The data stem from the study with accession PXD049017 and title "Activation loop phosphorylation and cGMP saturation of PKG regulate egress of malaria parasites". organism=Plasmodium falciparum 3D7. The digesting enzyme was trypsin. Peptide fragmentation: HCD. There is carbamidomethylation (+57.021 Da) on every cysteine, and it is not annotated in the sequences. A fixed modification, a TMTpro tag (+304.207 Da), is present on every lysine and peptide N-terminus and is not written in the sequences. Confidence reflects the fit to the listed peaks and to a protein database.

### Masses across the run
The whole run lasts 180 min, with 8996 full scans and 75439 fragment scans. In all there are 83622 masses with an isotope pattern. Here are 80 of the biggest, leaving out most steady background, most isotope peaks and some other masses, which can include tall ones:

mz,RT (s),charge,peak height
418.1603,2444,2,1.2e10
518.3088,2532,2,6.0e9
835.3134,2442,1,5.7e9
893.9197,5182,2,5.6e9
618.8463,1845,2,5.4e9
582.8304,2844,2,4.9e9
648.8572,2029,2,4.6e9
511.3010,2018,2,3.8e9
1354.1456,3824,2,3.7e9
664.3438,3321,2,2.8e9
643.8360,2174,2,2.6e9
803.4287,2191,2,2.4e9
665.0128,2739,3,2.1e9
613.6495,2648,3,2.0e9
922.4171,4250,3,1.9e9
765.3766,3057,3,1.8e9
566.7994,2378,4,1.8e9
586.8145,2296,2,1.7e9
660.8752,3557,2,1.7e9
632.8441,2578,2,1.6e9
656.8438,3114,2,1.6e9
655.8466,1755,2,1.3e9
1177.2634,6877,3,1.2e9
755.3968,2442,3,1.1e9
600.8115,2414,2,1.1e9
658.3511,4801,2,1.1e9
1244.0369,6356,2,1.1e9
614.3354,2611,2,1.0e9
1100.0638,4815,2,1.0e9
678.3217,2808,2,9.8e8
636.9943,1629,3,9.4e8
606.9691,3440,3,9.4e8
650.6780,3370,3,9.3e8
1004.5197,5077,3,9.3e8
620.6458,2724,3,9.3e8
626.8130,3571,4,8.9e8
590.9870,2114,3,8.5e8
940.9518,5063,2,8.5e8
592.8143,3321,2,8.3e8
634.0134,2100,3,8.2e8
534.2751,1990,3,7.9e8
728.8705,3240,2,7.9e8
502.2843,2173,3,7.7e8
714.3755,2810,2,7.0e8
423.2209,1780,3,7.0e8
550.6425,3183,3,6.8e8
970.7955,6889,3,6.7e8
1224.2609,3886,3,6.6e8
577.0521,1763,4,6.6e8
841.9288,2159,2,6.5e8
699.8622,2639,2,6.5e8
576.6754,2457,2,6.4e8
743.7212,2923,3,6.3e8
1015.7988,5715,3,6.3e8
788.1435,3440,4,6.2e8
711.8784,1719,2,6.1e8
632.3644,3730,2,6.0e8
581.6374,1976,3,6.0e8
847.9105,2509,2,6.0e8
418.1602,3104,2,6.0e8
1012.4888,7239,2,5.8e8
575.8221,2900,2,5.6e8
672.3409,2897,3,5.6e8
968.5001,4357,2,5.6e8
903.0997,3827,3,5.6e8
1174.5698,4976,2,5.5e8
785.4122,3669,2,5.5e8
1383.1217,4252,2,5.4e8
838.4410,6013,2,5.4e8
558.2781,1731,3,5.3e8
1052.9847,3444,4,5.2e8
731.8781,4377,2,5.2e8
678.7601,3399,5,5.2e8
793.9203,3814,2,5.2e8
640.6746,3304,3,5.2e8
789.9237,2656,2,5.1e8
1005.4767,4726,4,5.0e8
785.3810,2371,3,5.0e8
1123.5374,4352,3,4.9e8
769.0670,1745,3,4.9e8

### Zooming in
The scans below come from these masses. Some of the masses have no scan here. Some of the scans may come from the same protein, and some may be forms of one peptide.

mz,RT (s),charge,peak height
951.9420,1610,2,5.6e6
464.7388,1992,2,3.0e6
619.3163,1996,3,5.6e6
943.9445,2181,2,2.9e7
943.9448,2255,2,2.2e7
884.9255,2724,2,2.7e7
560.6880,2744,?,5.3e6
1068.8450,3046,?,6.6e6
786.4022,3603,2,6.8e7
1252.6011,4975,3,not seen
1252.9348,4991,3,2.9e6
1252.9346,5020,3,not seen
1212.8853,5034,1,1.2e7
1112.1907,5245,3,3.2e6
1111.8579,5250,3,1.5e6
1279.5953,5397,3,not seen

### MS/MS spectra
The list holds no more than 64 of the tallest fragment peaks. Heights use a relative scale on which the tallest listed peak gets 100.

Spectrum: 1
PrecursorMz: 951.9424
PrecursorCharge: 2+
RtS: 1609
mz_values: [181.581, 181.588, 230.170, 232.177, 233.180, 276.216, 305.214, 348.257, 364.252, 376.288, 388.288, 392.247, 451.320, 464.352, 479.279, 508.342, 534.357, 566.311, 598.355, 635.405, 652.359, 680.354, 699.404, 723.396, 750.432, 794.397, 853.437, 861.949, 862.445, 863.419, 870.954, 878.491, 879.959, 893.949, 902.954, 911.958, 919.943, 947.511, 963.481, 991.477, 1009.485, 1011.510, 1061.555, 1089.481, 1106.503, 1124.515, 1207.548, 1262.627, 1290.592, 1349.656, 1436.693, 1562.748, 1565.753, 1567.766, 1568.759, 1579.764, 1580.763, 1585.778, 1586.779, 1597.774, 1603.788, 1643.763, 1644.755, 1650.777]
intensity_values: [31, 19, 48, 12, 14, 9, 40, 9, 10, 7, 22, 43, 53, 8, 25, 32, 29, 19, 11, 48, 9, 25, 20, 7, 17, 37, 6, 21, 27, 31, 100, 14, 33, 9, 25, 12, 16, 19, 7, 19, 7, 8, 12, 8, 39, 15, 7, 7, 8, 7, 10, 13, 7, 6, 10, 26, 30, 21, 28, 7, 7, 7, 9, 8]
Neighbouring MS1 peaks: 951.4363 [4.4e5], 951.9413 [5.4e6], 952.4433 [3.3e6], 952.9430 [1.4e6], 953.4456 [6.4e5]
Matched peaks: [(305.214, "whole tag"), (364.252, "a1"), (392.247, "b1"), (451.320, "y1"), (479.279, "b2"), (534.357, "y2-CH4SO"), (566.311, "b3"), (598.355, "y2"), (635.405, "y3-CH4SO"), (652.359, "a4"), (680.354, "b4"), (699.404, "y3"), (750.432, "y4-CH4SO"), (794.397, "b5"), (863.419, "b6-H3PO4"), (878.491, "y5-CH4SO"), (902.954, "precursor-H3PO4++"), (919.943, "precursor-CH4SO++"), (991.477, "b7-H3PO4"), (1011.510, "y6-H3PO4"), (1106.503, "b8-H3PO4"), (1207.548, "b9-H3PO4")]
Best candidate: SSSNNS(+79.97)QDTM(+15.99)K
ID confidence: probable, 85%
Other possibilities: SSSNNSQDT(+79.97)M(+15.99)K - outside chance, 10%
Source protein: ENTH domain-containing protein (PF3D7_1459600, Q8IKN5)

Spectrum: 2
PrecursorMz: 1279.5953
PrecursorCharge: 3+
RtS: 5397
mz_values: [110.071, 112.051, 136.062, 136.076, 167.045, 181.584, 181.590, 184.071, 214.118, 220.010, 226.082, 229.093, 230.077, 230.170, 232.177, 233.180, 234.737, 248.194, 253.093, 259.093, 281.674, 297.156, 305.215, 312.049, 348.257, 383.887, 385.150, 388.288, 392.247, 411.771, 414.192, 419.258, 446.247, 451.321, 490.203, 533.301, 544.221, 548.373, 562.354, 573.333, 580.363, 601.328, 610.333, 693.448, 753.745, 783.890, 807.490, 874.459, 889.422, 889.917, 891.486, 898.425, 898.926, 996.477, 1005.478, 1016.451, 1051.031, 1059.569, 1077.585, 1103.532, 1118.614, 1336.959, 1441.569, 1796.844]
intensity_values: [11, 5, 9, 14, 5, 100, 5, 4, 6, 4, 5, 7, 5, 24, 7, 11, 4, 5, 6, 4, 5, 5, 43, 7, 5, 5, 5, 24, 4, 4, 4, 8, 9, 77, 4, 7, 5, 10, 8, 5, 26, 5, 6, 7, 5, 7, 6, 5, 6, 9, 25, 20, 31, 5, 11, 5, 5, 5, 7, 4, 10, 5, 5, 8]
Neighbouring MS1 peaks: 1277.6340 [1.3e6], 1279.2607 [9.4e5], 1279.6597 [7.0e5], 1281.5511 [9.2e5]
Matched peaks: [(136.076, "imm Y"), (305.215, "whole tag"), (446.247, "b5++"), (451.321, "y1"), (562.354, "y2-H2O"), (573.333, "b2-NH3"), (580.363, "y2"), (601.328, "b8-H2O++"), (610.333, "b8++"), (693.448, "y3"), (783.890, "b11-H3PO4++"), (807.490, "y4"), (874.459, "b5-NH3"), (891.486, "b5"), (898.425, "b13-H3PO4++"), (898.926, "b13-H3PO4++ M+1"), (1077.585, "y7-H3PO4"), (1118.614, "b7")]
Best candidate: REVSDLNTYS(+79.97)DNDVNVNINNS(+79.97)SNNIEK via the M+1 peak
ID confidence: outside chance, 30%
Other possibilities: REVSDLNTYS(+79.97)DNDVNVNINNSS(+79.97)NNIEK via the M+1 peak - outside chance, 25%; REVSDLNT(+79.97)YSDNDVNVNINNS(+79.97)SNNIEK via the M+1 peak - outside chance, 15%; REVSDLNT(+79.97)YSDNDVNVNINNSS(+79.97)NNIEK via the M+1 peak - outside chance, 15%
Source protein: GPN-loop GTPase 1 (PF3D7_1201500, Q8I630)

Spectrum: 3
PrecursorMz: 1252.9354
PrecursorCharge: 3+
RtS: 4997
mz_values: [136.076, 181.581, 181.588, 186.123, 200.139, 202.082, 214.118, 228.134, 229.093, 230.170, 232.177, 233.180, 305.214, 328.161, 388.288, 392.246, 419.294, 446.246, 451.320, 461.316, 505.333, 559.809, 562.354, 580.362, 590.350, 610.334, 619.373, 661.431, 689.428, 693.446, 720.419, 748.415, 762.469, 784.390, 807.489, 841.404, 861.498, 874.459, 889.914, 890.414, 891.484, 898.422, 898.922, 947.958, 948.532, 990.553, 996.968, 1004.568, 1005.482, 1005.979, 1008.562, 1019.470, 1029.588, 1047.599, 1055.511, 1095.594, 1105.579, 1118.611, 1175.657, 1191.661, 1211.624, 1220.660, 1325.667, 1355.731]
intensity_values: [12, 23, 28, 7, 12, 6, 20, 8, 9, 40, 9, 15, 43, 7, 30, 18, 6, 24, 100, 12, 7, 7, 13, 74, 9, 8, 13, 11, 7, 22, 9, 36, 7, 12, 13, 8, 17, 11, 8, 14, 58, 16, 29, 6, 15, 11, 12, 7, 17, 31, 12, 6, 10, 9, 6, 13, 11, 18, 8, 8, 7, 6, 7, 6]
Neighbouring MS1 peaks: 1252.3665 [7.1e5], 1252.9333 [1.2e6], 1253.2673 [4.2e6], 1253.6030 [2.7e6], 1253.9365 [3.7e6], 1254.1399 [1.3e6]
Matched peaks: [(136.076, "imm Y"), (186.123, "int VN-CO"), (200.139, "int LN-CO"), (202.082, "int NS"), (214.118, "int VN"), (228.134, "int LN"), (229.093, "int NN"), (305.214, "whole tag"), (328.161, "int NVN"), (446.246, "b5++"), (451.320, "y1"), (461.316, "b1"), (559.809, "b7++"), (562.354, "y2-H2O"), (580.362, "y2"), (610.334, "b8++"), (661.431, "a3"), (689.428, "b3"), (693.446, "y3"), (807.489, "y4"), (874.459, "b5-NH3"), (891.484, "b5"), (898.422, "b13-H3PO4++"), (898.922, "b13-H3PO4++ M+1"), (947.958, "b14-H3PO4++"), (990.553, "y6-H2O"), (1004.568, "b6"), (1008.562, "y6"), (1095.594, "y7"), (1118.611, "b7")]
Best candidate: REVSDLNTYS(+79.97)DNDVNVNINNSSNNIEK via the M+1 peak
ID confidence: probable, 95%
Source protein: GPN-loop GTPase 1 (PF3D7_1201500, Q8I630)

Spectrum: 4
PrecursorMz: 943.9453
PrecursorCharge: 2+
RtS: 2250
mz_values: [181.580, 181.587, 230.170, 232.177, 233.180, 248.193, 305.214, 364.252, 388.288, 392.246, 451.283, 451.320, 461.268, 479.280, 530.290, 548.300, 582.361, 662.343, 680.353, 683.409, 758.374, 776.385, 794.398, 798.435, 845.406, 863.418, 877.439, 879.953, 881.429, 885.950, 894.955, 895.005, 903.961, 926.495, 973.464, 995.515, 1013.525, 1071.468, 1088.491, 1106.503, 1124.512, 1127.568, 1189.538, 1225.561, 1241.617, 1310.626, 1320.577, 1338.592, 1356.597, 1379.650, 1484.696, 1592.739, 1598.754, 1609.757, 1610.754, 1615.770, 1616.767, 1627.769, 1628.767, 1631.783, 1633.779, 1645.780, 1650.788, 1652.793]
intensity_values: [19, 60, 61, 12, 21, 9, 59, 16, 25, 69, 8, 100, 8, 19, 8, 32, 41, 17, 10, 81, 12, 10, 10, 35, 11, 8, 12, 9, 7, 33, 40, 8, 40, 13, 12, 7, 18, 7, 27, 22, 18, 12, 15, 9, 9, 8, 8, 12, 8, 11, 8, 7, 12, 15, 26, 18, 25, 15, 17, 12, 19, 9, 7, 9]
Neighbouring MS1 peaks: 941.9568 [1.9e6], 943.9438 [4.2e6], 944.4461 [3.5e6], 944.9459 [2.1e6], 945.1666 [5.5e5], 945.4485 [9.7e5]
Compared with scan 1, this peptide measures about 15.99 Da lighter. Shared peaks include that scan's b1, b2 and y1. Moved by the same mass: scan 1's y2 to 582.361, y3 to 683.409.
Matched peaks: [(305.214, "whole tag"), (364.252, "a1"), (392.246, "b1"), (451.283, "a2"), (451.320, "y1"), (461.268, "b2-H2O"), (479.280, "b2"), (548.300, "b3-H3PO4"), (582.361, "y2"), (662.343, "b4-H3PO4"), (683.409, "y3"), (776.385, "b5-H3PO4"), (798.435, "y4"), (863.418, "b6-H3PO4"), (894.955, "precursor-H3PO4++"), (926.495, "y5"), (995.515, "y6-H2O"), (1013.525, "y6"), (1106.503, "b8-H3PO4"), (1127.568, "y7"), (1241.617, "y8"), (1310.626, "y9-H3PO4"), (1338.592, "b10-H3PO4")]
Best candidate: SSS(+79.97)NNSQDTMK
ID confidence: favoured, 80%
Other possibilities: SSSNNS(+79.97)QDTMK - outside chance, 15%
Source protein: ENTH domain-containing protein (PF3D7_1459600, Q8IKN5)

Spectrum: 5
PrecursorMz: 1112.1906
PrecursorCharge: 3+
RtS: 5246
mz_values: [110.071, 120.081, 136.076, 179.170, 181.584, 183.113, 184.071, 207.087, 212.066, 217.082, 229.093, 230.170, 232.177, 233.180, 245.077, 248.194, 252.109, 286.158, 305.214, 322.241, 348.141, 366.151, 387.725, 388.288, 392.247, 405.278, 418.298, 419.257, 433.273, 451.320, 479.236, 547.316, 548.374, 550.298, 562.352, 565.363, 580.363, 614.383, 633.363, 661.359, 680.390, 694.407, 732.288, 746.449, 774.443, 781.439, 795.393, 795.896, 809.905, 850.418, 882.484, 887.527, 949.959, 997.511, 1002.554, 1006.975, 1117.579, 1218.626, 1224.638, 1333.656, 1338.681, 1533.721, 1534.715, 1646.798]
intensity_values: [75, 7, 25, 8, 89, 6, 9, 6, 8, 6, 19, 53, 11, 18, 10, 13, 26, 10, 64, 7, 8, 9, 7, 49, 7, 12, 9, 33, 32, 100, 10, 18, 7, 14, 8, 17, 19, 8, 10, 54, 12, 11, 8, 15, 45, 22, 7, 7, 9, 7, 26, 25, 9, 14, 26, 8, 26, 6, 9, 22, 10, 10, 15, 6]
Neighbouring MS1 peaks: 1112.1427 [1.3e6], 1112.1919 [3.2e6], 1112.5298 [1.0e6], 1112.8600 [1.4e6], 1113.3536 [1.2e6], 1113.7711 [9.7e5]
Matched peaks: [(110.071, "imm H"), (217.082, "int DT"), (229.093, "int NN"), (252.109, "int HN"), (305.214, "whole tag"), (366.151, "int HNN"), (405.278, "a1"), (433.273, "b1"), (451.320, "y1"), (479.236, "int IHNN"), (547.316, "b2"), (562.352, "y2-H2O"), (580.363, "y2"), (633.363, "a3"), (661.359, "b3"), (694.407, "y3"), (746.449, "a4"), (774.443, "b4"), (781.439, "y4"), (795.393, "y11++"), (795.896, "y11++ M+1"), (882.484, "y5"), (887.527, "b5"), (997.511, "y6"), (1002.554, "b6"), (1117.579, "b7"), (1218.626, "b8"), (1224.638, "y8"), (1333.656, "b9"), (1338.681, "y9"), (1533.721, "b11-H3PO4"), (1534.715, "b11-H3PO4 M+1"), (1646.798, "b12-H3PO4")]
Best candidate: QNNILDDTDMS(+79.97)IHNNLNDTSNEK via the M+1 peak
ID confidence: probable, 90%
Other possibilities: QNNILDDTDMS(+79.97)IHN(+0.98)NLNDTSNEK - outside chance, 5%
Source protein: GPN-loop GTPase 1 (PF3D7_1201500, Q8I630)

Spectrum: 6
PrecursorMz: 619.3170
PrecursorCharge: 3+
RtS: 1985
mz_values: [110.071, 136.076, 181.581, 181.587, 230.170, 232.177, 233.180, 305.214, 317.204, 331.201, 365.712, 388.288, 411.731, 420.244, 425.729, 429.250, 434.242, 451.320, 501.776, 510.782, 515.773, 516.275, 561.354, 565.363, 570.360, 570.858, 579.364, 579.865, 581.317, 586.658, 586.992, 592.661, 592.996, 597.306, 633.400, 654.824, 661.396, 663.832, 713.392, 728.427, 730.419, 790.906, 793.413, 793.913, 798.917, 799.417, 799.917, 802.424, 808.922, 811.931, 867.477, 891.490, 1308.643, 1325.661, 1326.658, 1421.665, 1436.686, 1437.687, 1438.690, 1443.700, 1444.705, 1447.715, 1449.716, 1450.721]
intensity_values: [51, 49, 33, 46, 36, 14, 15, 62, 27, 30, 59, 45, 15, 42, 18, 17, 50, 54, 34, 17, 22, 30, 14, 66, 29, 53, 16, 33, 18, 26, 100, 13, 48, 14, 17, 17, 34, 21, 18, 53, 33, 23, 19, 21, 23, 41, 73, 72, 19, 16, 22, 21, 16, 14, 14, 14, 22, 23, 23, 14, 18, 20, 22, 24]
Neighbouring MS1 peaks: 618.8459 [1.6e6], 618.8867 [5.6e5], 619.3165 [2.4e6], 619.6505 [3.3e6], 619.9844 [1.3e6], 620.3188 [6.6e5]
Matched peaks: [(110.071, "imm H"), (136.076, "imm Y"), (305.214, "whole tag"), (331.201, "b3++"), (365.712, "b4-H3PO4++"), (434.242, "b5-H3PO4++"), (451.320, "y1"), (515.773, "b6-H3PO4++"), (565.363, "y2"), (586.658, "precursor-H3PO4+++"), (597.306, "b7-H3PO4++"), (633.400, "a3"), (661.396, "b3"), (728.427, "y3"), (730.419, "b4-H3PO4"), (867.477, "b5-H3PO4"), (891.490, "y4")]
Best candidate: RAES(+79.97)HYYNK
ID confidence: probable, 95%
Source protein: ENTH domain-containing protein (PF3D7_1459600, Q8IKN5)

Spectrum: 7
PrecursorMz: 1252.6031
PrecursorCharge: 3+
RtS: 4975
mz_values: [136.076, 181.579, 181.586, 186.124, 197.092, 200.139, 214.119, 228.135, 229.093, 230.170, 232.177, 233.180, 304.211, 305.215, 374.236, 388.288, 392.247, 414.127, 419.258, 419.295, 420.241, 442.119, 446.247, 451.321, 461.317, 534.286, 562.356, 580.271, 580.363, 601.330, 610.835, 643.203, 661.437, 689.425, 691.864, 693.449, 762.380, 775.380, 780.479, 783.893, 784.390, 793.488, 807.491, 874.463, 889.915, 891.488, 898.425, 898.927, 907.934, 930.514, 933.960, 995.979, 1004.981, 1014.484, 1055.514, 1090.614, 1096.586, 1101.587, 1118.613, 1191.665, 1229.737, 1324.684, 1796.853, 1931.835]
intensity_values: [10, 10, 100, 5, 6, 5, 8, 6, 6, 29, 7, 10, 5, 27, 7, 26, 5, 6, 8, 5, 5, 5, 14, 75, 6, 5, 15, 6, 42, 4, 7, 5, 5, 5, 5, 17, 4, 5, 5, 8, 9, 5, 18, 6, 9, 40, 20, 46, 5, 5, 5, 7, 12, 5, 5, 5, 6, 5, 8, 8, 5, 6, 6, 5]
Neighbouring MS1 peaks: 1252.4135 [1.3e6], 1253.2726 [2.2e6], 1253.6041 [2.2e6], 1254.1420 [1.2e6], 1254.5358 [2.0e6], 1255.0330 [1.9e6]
Matched peaks: [(136.076, "imm Y"), (186.124, "int VN-CO"), (200.139, "int LN-CO"), (214.119, "int VN"), (228.135, "int LN"), (229.093, "int NN"), (305.215, "whole tag"), (446.247, "b5++"), (451.321, "y1"), (461.317, "b1"), (562.356, "y2-H2O"), (580.363, "y2"), (601.330, "b8-H3PO4++"), (661.437, "a3"), (689.425, "b3"), (693.449, "y3"), (783.893, "b11-H3PO4++"), (784.390, "b11-H3PO4++ M+1"), (807.491, "y4"), (874.463, "b5-NH3"), (891.488, "b5"), (898.425, "b13-H3PO4++"), (1004.981, "b15-H3PO4++"), (1090.614, "a7"), (1101.587, "b7-NH3"), (1118.613, "b7")]
Best candidate: REVSDLNT(+79.97)YSDNDVNVNINNSSNNIEK
ID confidence: uncertain, 60%
Other possibilities: REVSDLNTYS(+79.97)DNDVNVNINNSSNNIEK - uncertain, 40%
Source protein: GPN-loop GTPase 1 (PF3D7_1201500, Q8I630)

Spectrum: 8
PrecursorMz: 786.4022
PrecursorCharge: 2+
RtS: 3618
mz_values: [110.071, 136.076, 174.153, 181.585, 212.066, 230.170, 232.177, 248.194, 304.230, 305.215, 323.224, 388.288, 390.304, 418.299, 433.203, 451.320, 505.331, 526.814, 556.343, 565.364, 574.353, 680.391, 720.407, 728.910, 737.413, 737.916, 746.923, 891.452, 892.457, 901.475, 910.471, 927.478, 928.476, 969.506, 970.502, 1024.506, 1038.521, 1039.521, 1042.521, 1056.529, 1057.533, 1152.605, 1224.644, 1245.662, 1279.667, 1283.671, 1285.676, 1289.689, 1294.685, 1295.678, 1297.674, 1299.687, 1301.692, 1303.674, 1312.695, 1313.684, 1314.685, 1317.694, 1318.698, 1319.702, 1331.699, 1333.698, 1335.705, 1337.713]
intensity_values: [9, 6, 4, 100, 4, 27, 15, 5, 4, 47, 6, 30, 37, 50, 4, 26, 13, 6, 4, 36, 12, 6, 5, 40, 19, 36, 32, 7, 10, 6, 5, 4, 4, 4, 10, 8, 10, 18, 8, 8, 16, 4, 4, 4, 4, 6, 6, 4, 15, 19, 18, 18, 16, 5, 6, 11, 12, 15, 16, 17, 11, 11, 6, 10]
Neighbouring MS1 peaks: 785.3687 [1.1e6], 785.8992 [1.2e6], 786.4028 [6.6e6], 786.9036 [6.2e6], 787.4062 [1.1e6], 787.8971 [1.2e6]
Matched peaks: [(136.076, "imm Y"), (305.215, "whole tag"), (390.304, "a1"), (418.299, "b1"), (451.320, "y1"), (505.331, "b2"), (565.364, "y2"), (574.353, "b3-H3PO4"), (680.391, "y3"), (737.413, "y4"), (969.506, "y6-H3PO4"), (1056.529, "y7-H3PO4")]
Best candidate: ISS(+79.97)YGDNK
ID confidence: secure, 98%
Source protein: GPN-loop GTPase 1 (PF3D7_1201500, Q8I630)

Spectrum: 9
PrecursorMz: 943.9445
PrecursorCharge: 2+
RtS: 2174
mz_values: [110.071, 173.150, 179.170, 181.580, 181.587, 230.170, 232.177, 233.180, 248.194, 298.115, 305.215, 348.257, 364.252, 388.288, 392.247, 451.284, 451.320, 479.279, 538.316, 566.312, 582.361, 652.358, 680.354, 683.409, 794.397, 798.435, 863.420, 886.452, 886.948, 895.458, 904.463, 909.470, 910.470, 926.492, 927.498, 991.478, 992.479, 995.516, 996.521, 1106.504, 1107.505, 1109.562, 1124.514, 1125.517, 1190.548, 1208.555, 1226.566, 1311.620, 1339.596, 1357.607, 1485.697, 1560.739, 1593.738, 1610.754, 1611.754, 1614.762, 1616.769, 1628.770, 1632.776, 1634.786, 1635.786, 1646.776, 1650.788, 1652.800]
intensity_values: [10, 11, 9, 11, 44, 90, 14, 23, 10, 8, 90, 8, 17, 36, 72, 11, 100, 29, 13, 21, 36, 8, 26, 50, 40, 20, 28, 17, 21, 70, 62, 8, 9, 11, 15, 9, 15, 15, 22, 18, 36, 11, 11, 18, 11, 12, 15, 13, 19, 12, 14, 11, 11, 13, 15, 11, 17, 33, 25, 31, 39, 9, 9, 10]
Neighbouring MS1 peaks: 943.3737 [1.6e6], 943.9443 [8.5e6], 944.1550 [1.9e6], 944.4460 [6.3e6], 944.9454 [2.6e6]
Relative to scan 1, the neutral mass is about 16.00 Da lighter. The peaks in common include that scan's b1, b2, b3, b4, b5 and y1. Shifted by that mass: scan 1's y2 to 582.361, y3 to 683.409.
Matched peaks: [(305.215, "whole tag"), (364.252, "a1"), (392.247, "b1"), (451.284, "a2"), (451.320, "y1"), (479.279, "b2"), (538.316, "a3"), (566.312, "b3"), (582.361, "y2"), (652.358, "a4"), (680.354, "b4"), (683.409, "y3"), (794.397, "b5"), (798.435, "y4"), (863.420, "b6-H3PO4"), (909.470, "y5-NH3"), (926.492, "y5"), (991.478, "b7-H3PO4"), (995.516, "y6-H3PO4"), (1106.504, "b8-H3PO4"), (1109.562, "y7-H3PO4")]
Best candidate: SSSNNS(+79.97)QDTMK
ID confidence: secure, 99%
Source protein: ENTH domain-containing protein (PF3D7_1459600, Q8IKN5)

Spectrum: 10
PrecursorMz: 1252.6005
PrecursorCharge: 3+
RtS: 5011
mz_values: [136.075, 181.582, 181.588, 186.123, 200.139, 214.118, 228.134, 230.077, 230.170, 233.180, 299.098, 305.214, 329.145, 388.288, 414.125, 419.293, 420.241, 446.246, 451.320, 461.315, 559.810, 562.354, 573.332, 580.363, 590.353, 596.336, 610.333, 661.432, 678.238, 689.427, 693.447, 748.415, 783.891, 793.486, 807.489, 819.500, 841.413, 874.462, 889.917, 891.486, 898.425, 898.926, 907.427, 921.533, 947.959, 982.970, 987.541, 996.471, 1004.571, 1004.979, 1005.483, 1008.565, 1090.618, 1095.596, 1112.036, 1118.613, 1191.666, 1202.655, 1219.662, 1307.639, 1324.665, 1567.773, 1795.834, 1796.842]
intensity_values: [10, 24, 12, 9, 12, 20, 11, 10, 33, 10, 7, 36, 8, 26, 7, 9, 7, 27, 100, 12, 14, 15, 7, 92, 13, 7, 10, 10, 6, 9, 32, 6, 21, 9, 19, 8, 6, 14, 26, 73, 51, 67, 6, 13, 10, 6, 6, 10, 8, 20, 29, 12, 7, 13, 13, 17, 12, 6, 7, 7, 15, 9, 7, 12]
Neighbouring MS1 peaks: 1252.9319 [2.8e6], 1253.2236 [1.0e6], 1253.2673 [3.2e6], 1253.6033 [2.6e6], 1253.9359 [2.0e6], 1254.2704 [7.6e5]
Matched peaks: [(136.075, "imm Y"), (186.123, "int VN-CO"), (200.139, "int LN-CO"), (214.118, "int VN"), (228.134, "int LN"), (230.077, "int DN"), (305.214, "whole tag"), (329.145, "int NDV"), (446.246, "b5++"), (451.320, "y1"), (461.315, "b1"), (559.810, "b7++"), (562.354, "y2-H2O"), (573.332, "b2-NH3"), (580.363, "y2"), (590.353, "b2"), (610.333, "b8++"), (661.432, "a3"), (689.427, "b3"), (693.447, "y3"), (783.891, "b11-H3PO4++"), (807.489, "y4"), (874.462, "b5-NH3"), (891.486, "b5"), (898.425, "b13-H3PO4++"), (898.926, "b13-H3PO4++ M+1"), (921.533, "y5"), (947.959, "b14-H3PO4++"), (987.541, "b6-NH3"), (1004.571, "b6"), (1004.979, "b15-H3PO4++"), (1005.483, "b15-H3PO4++ M+1"), (1008.565, "y6"), (1090.618, "a7"), (1095.596, "y7"), (1118.613, "b7"), (1191.666, "a8"), (1219.662, "b8"), (1795.834, "b13-H3PO4"), (1796.842, "b13-H3PO4 M+1")]
Best candidate: REVSDLNTYS(+79.97)DNDVNVNINNSSNNIEK
ID confidence: secure, 99%
Source protein: GPN-loop GTPase 1 (PF3D7_1201500, Q8I630)

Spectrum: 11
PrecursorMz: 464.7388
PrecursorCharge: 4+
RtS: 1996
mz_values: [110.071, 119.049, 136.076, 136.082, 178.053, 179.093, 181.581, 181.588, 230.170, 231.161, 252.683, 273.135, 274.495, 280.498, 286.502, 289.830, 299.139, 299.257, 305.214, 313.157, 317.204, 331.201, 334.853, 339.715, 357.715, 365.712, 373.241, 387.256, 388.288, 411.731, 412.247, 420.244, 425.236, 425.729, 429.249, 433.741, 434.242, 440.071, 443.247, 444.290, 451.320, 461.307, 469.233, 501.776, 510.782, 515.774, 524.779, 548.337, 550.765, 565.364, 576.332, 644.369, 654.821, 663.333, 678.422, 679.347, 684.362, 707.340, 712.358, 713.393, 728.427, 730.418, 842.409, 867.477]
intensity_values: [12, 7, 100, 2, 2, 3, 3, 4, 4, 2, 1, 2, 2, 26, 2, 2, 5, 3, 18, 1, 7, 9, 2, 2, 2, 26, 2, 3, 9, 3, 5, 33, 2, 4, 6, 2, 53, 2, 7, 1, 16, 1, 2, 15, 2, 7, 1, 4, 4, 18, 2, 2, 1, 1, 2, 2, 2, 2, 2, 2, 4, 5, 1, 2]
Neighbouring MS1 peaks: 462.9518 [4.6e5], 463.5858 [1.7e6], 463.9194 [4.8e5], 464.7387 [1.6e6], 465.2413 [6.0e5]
The same neutral mass as scan 6, at another charge and at about the same time. The peaks in common include scan 6's b3++, y1, y2 and y3.
Matched peaks: [(110.071, "imm H"), (136.076, "imm Y"), (231.161, "b1++"), (305.214, "whole tag"), (331.201, "b3++"), (365.712, "b4-H3PO4++"), (434.242, "b5-H3PO4++"), (451.320, "y1"), (515.774, "b6-H3PO4++"), (548.337, "y2-NH3"), (565.364, "y2"), (644.369, "b3-NH3"), (728.427, "y3"), (730.418, "b4-H3PO4"), (867.477, "b5-H3PO4")]
Best candidate: RAES(+79.97)HYYNK
ID confidence: secure, 99%
Source protein: ENTH domain-containing protein (PF3D7_1459600, Q8IKN5)

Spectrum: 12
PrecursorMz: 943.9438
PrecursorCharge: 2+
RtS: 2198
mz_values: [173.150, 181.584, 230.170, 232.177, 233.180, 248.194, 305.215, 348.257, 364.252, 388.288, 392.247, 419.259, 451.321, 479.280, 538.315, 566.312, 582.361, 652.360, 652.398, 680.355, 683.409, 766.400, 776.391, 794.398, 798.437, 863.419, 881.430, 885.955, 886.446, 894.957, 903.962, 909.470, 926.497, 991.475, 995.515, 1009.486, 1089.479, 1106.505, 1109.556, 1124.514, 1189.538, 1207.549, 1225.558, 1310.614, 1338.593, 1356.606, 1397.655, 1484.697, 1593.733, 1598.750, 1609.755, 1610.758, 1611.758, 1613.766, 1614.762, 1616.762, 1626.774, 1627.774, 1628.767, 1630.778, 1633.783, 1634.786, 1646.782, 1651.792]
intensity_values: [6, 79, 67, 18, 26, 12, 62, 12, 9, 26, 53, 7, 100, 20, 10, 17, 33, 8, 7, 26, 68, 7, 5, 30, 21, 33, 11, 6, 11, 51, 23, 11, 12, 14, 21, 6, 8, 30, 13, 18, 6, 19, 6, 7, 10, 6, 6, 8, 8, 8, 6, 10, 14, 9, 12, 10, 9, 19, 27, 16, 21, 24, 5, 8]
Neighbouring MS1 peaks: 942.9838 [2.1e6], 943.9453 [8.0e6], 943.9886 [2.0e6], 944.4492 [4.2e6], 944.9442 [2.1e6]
Same precursor as scan 9 and at about the same time. Recurring here: scan 9's b3, b4, b5, y1, y2, y3, y4 and y5.
Matched peaks: [(305.215, "whole tag"), (364.252, "a1"), (392.247, "b1"), (451.321, "y1"), (479.280, "b2"), (538.315, "a3"), (566.312, "b3"), (582.361, "y2"), (652.360, "a4"), (680.355, "b4"), (683.409, "y3"), (766.400, "a5"), (776.391, "b5-H2O"), (794.398, "b5"), (798.437, "y4"), (863.419, "b6-H3PO4"), (894.957, "precursor-H3PO4++"), (909.470, "y5-NH3"), (926.497, "y5"), (991.475, "b7-H3PO4"), (995.515, "y6-H3PO4"), (1106.505, "b8-H3PO4"), (1109.556, "y7-H3PO4"), (1338.593, "b10-H3PO4"), (1397.655, "y10-H3PO4")]
Best candidate: SSSNNS(+79.97)QDTMK
ID confidence: secure, 99%
Source protein: ENTH domain-containing protein (PF3D7_1459600, Q8IKN5)

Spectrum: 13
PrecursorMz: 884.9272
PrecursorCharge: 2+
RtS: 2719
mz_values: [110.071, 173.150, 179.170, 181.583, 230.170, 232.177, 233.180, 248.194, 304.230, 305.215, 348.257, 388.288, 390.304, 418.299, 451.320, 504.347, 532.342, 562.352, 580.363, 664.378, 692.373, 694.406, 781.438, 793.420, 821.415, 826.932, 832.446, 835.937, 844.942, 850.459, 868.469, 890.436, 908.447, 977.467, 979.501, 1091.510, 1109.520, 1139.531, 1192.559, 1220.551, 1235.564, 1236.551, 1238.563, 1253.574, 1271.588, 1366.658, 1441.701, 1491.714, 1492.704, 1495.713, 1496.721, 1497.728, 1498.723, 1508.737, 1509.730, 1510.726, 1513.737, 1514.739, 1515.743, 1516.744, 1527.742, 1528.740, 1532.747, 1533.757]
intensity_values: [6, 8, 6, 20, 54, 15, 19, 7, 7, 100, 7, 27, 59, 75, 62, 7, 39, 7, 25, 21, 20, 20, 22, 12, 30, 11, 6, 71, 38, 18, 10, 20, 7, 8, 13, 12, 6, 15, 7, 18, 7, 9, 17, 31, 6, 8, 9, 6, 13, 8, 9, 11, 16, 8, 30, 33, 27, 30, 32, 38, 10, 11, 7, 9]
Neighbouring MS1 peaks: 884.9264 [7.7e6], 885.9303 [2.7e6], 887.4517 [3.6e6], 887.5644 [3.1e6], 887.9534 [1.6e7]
Matched peaks: [(305.215, "whole tag"), (390.304, "a1"), (418.299, "b1"), (451.320, "y1"), (504.347, "a2"), (532.342, "b2"), (562.352, "y2-H2O"), (580.363, "y2"), (664.378, "a3"), (692.373, "b3"), (694.406, "y3"), (781.438, "y4"), (793.420, "a4"), (821.415, "b4"), (835.937, "precursor-H3PO4++"), (850.459, "y5-H3PO4"), (890.436, "b5-H3PO4"), (977.467, "b6-H3PO4"), (979.501, "y6-H3PO4"), (1091.510, "b7-H3PO4"), (1139.531, "y7-H3PO4"), (1220.551, "b8-H3PO4"), (1253.574, "y8-H3PO4")]
Best candidate: INCES(+79.97)SNEK
ID confidence: favoured, 65%
Other possibilities: INCESS(+79.97)NEK - outside chance, 30%
Source protein: GPN-loop GTPase 1 (PF3D7_1201500, Q8I630)

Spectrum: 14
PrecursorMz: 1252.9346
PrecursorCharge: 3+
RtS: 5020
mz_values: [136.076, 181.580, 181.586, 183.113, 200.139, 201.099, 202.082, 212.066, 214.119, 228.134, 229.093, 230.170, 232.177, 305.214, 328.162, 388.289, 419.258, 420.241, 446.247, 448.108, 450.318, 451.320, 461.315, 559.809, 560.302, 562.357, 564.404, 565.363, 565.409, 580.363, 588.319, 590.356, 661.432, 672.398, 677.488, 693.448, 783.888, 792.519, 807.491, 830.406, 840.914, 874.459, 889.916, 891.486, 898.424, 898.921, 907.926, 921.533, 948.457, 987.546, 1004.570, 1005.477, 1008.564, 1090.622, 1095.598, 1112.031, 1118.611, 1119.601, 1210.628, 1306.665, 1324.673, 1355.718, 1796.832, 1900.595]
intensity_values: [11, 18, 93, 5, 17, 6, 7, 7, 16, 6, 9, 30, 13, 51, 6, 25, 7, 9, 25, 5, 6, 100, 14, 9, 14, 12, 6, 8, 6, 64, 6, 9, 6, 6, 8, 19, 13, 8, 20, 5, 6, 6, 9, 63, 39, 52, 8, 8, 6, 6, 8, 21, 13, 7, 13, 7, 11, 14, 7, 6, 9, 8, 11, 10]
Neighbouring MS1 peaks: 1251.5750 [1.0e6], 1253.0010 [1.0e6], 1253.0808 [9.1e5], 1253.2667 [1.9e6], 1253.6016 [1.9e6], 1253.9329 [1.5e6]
Matched peaks: [(136.076, "imm Y"), (200.139, "int LN-CO"), (201.099, "int NN-CO"), (202.082, "int NS"), (214.119, "int VN"), (228.134, "int LN"), (229.093, "int NN"), (305.214, "whole tag"), (446.247, "b5++"), (451.320, "y1"), (461.315, "b1"), (559.809, "b7++"), (562.357, "y2-H2O"), (580.363, "y2"), (590.356, "b2"), (661.432, "a3"), (672.398, "b3-NH3"), (693.448, "y3"), (783.888, "b11-H3PO4++"), (807.491, "y4"), (840.914, "b12-H3PO4++"), (874.459, "b5-NH3"), (891.486, "b5"), (898.424, "b13-H3PO4++"), (898.921, "b13-H3PO4++ M+1"), (921.533, "y5"), (987.546, "b6-NH3"), (1004.570, "b6"), (1005.477, "b15-H3PO4++"), (1008.564, "y6"), (1090.622, "a7"), (1095.598, "y7"), (1112.031, "b17-H3PO4++"), (1118.611, "b7"), (1306.665, "y9-NH3")]
Best candidate: REVSDLNT(+79.97)YSDNDVN(+0.98)VNINNSSNNIEK
ID confidence: uncertain, 40%
Other possibilities: REVSDLNT(+79.97)YSDN(+0.98)DVNVNINNSSNNIEK - outside chance, 25%; REVSDLNT(+79.97)YSDNDVNVNINN(+0.98)SSNNIEK - outside chance, 15%
Source protein: GPN-loop GTPase 1 (PF3D7_1201500, Q8I630), if the peptide is right

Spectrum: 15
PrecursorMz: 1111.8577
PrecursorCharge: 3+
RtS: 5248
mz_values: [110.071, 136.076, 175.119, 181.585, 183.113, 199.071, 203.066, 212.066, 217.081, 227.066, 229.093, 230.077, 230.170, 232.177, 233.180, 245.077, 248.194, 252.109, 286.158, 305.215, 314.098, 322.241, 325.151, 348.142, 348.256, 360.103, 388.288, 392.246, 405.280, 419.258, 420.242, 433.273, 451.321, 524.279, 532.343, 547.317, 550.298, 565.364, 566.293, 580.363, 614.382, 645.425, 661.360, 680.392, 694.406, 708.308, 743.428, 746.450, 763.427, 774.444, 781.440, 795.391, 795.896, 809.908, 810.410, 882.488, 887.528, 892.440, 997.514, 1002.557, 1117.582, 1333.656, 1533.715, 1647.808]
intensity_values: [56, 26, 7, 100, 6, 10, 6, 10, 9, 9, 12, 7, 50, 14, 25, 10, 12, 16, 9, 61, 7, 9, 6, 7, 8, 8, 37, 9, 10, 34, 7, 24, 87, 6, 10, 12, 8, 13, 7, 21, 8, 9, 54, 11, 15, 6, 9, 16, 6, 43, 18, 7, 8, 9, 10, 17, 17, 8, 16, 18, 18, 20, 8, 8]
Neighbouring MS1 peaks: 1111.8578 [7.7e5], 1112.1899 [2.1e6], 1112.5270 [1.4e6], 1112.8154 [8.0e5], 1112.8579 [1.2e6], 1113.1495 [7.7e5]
Matched peaks: [(110.071, "imm H"), (199.071, "int DT-H2O"), (217.081, "int DT"), (229.093, "int NN"), (230.077, "int ND"), (252.109, "int HN"), (305.215, "whole tag"), (405.280, "a1"), (433.273, "b1"), (451.321, "y1"), (547.317, "b2"), (580.363, "y2"), (661.360, "b3"), (694.406, "y3"), (746.450, "a4"), (763.427, "y4-H2O"), (774.444, "b4"), (781.440, "y4"), (795.391, "y11++"), (795.896, "y11++ M+1"), (882.488, "y5"), (887.528, "b5"), (892.440, "b13-H3PO4++"), (997.514, "y6"), (1002.557, "b6"), (1117.582, "b7"), (1333.656, "b9"), (1533.715, "b11-H3PO4")]
Best candidate: QNNILDDTDMS(+79.97)IHNNLNDTSNEK
ID confidence: probable, 95%
Source protein: GPN-loop GTPase 1 (PF3D7_1201500, Q8I630)

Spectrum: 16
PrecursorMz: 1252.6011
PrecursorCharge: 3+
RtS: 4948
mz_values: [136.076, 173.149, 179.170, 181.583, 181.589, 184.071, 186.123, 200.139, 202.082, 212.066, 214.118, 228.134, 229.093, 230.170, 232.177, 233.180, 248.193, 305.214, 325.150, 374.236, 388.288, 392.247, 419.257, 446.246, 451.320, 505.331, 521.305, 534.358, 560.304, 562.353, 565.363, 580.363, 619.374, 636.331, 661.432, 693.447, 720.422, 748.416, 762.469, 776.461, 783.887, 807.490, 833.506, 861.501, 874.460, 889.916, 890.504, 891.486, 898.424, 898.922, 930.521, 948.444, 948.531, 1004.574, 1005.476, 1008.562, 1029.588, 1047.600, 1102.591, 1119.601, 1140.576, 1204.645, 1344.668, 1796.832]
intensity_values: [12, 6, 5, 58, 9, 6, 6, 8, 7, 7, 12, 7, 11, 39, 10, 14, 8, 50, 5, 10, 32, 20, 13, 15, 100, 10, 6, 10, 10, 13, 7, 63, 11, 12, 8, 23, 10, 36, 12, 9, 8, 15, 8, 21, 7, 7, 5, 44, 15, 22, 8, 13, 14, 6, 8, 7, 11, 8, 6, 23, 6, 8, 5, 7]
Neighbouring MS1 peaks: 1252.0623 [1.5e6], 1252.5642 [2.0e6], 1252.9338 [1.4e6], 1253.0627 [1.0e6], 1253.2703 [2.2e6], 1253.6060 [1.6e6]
Same precursor as scan 10. The peaks in common include that scan's b5, b5++, b6, y1, y2, y3, y4 and y6.
Matched peaks: [(136.076, "imm Y"), (305.214, "whole tag"), (446.246, "b5++"), (451.320, "y1"), (562.353, "y2-H2O"), (580.363, "y2"), (661.432, "a3"), (693.447, "y3"), (776.461, "b4"), (783.887, "b11-H3PO4++"), (807.490, "y4"), (874.460, "b5-NH3"), (891.486, "b5"), (898.424, "b13-H3PO4++"), (898.922, "b13-H3PO4++ M+1"), (1004.574, "b6"), (1008.562, "y6")]
Best candidate: REVSDLNTYS(+79.97)DNDVNVNINNSSNNIEK
ID confidence: favoured, 65%
Other possibilities: REVSDLNT(+79.97)YSDNDVNVNINNSSNNIEK - outside chance, 20%
Source protein: GPN-loop GTPase 1 (PF3D7_1201500, Q8I630)

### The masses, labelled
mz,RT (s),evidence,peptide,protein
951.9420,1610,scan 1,SSSNNS(+79.97)QDTM(+15.99)K (site uncertain),ENTH domain-containing protein (Q8IKN5)
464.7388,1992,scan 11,RAES(+79.97)HYYNK,ENTH domain-containing protein (Q8IKN5)
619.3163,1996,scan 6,RAES(+79.97)HYYNK,ENTH domain-containing protein (Q8IKN5)
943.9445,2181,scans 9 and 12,SSSNNS(+79.97)QDTMK,ENTH domain-containing protein (Q8IKN5)
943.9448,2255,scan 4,SSS(+79.97)NNSQDTMK (site uncertain),ENTH domain-containing protein (Q8IKN5)
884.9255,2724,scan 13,INCES(+79.97)SNEK (site uncertain),GPN-loop GTPase 1 (Q8I630)
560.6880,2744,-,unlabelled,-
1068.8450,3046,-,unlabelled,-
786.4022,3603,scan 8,ISS(+79.97)YGDNK,GPN-loop GTPase 1 (Q8I630)
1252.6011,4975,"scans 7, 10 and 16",REVSDLNTYS(+79.97)DNDVNVNINNSSNNIEK,GPN-loop GTPase 1 (Q8I630)
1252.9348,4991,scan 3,REVSDLNTYS(+79.97)DNDVNVNINNSSNNIEK via the M+1 peak,GPN-loop GTPase 1 (Q8I630)
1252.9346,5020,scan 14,REVSDLNT(+79.97)YSDNDVN(+0.98)VNINNSSNNIEK (only a guess),"GPN-loop GTPase 1 (Q8I630), if the peptide is right"
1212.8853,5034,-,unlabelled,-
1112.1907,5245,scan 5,QNNILDDTDMS(+79.97)IHNNLNDTSNEK via the M+1 peak,GPN-loop GTPase 1 (Q8I630)
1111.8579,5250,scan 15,QNNILDDTDMS(+79.97)IHNNLNDTSNEK,GPN-loop GTPase 1 (Q8I630)
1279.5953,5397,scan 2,REVSDLNTYS(+79.97)DNDVNVNINNS(+79.97)SNNIEK via the M+1 peak (site uncertain),GPN-loop GTPase 1 (Q8I630)

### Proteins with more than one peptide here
- Scans 1, 4, 6, 9, 11 and 12: 2 peptides of ENTH domain-containing protein (PF3D7_1459600, Q8IKN5). These scans cover residues 130-140 and 296-304 of its 801 residues.
- Scans 2, 3, 5, 7, 8, 10, 13, 15 and 16: 4 peptides of GPN-loop GTPase 1 (PF3D7_1201500, Q8I630). These scans cover residues 96-131 and 147-177 of its 497 residues. Scan 14 may belong here too.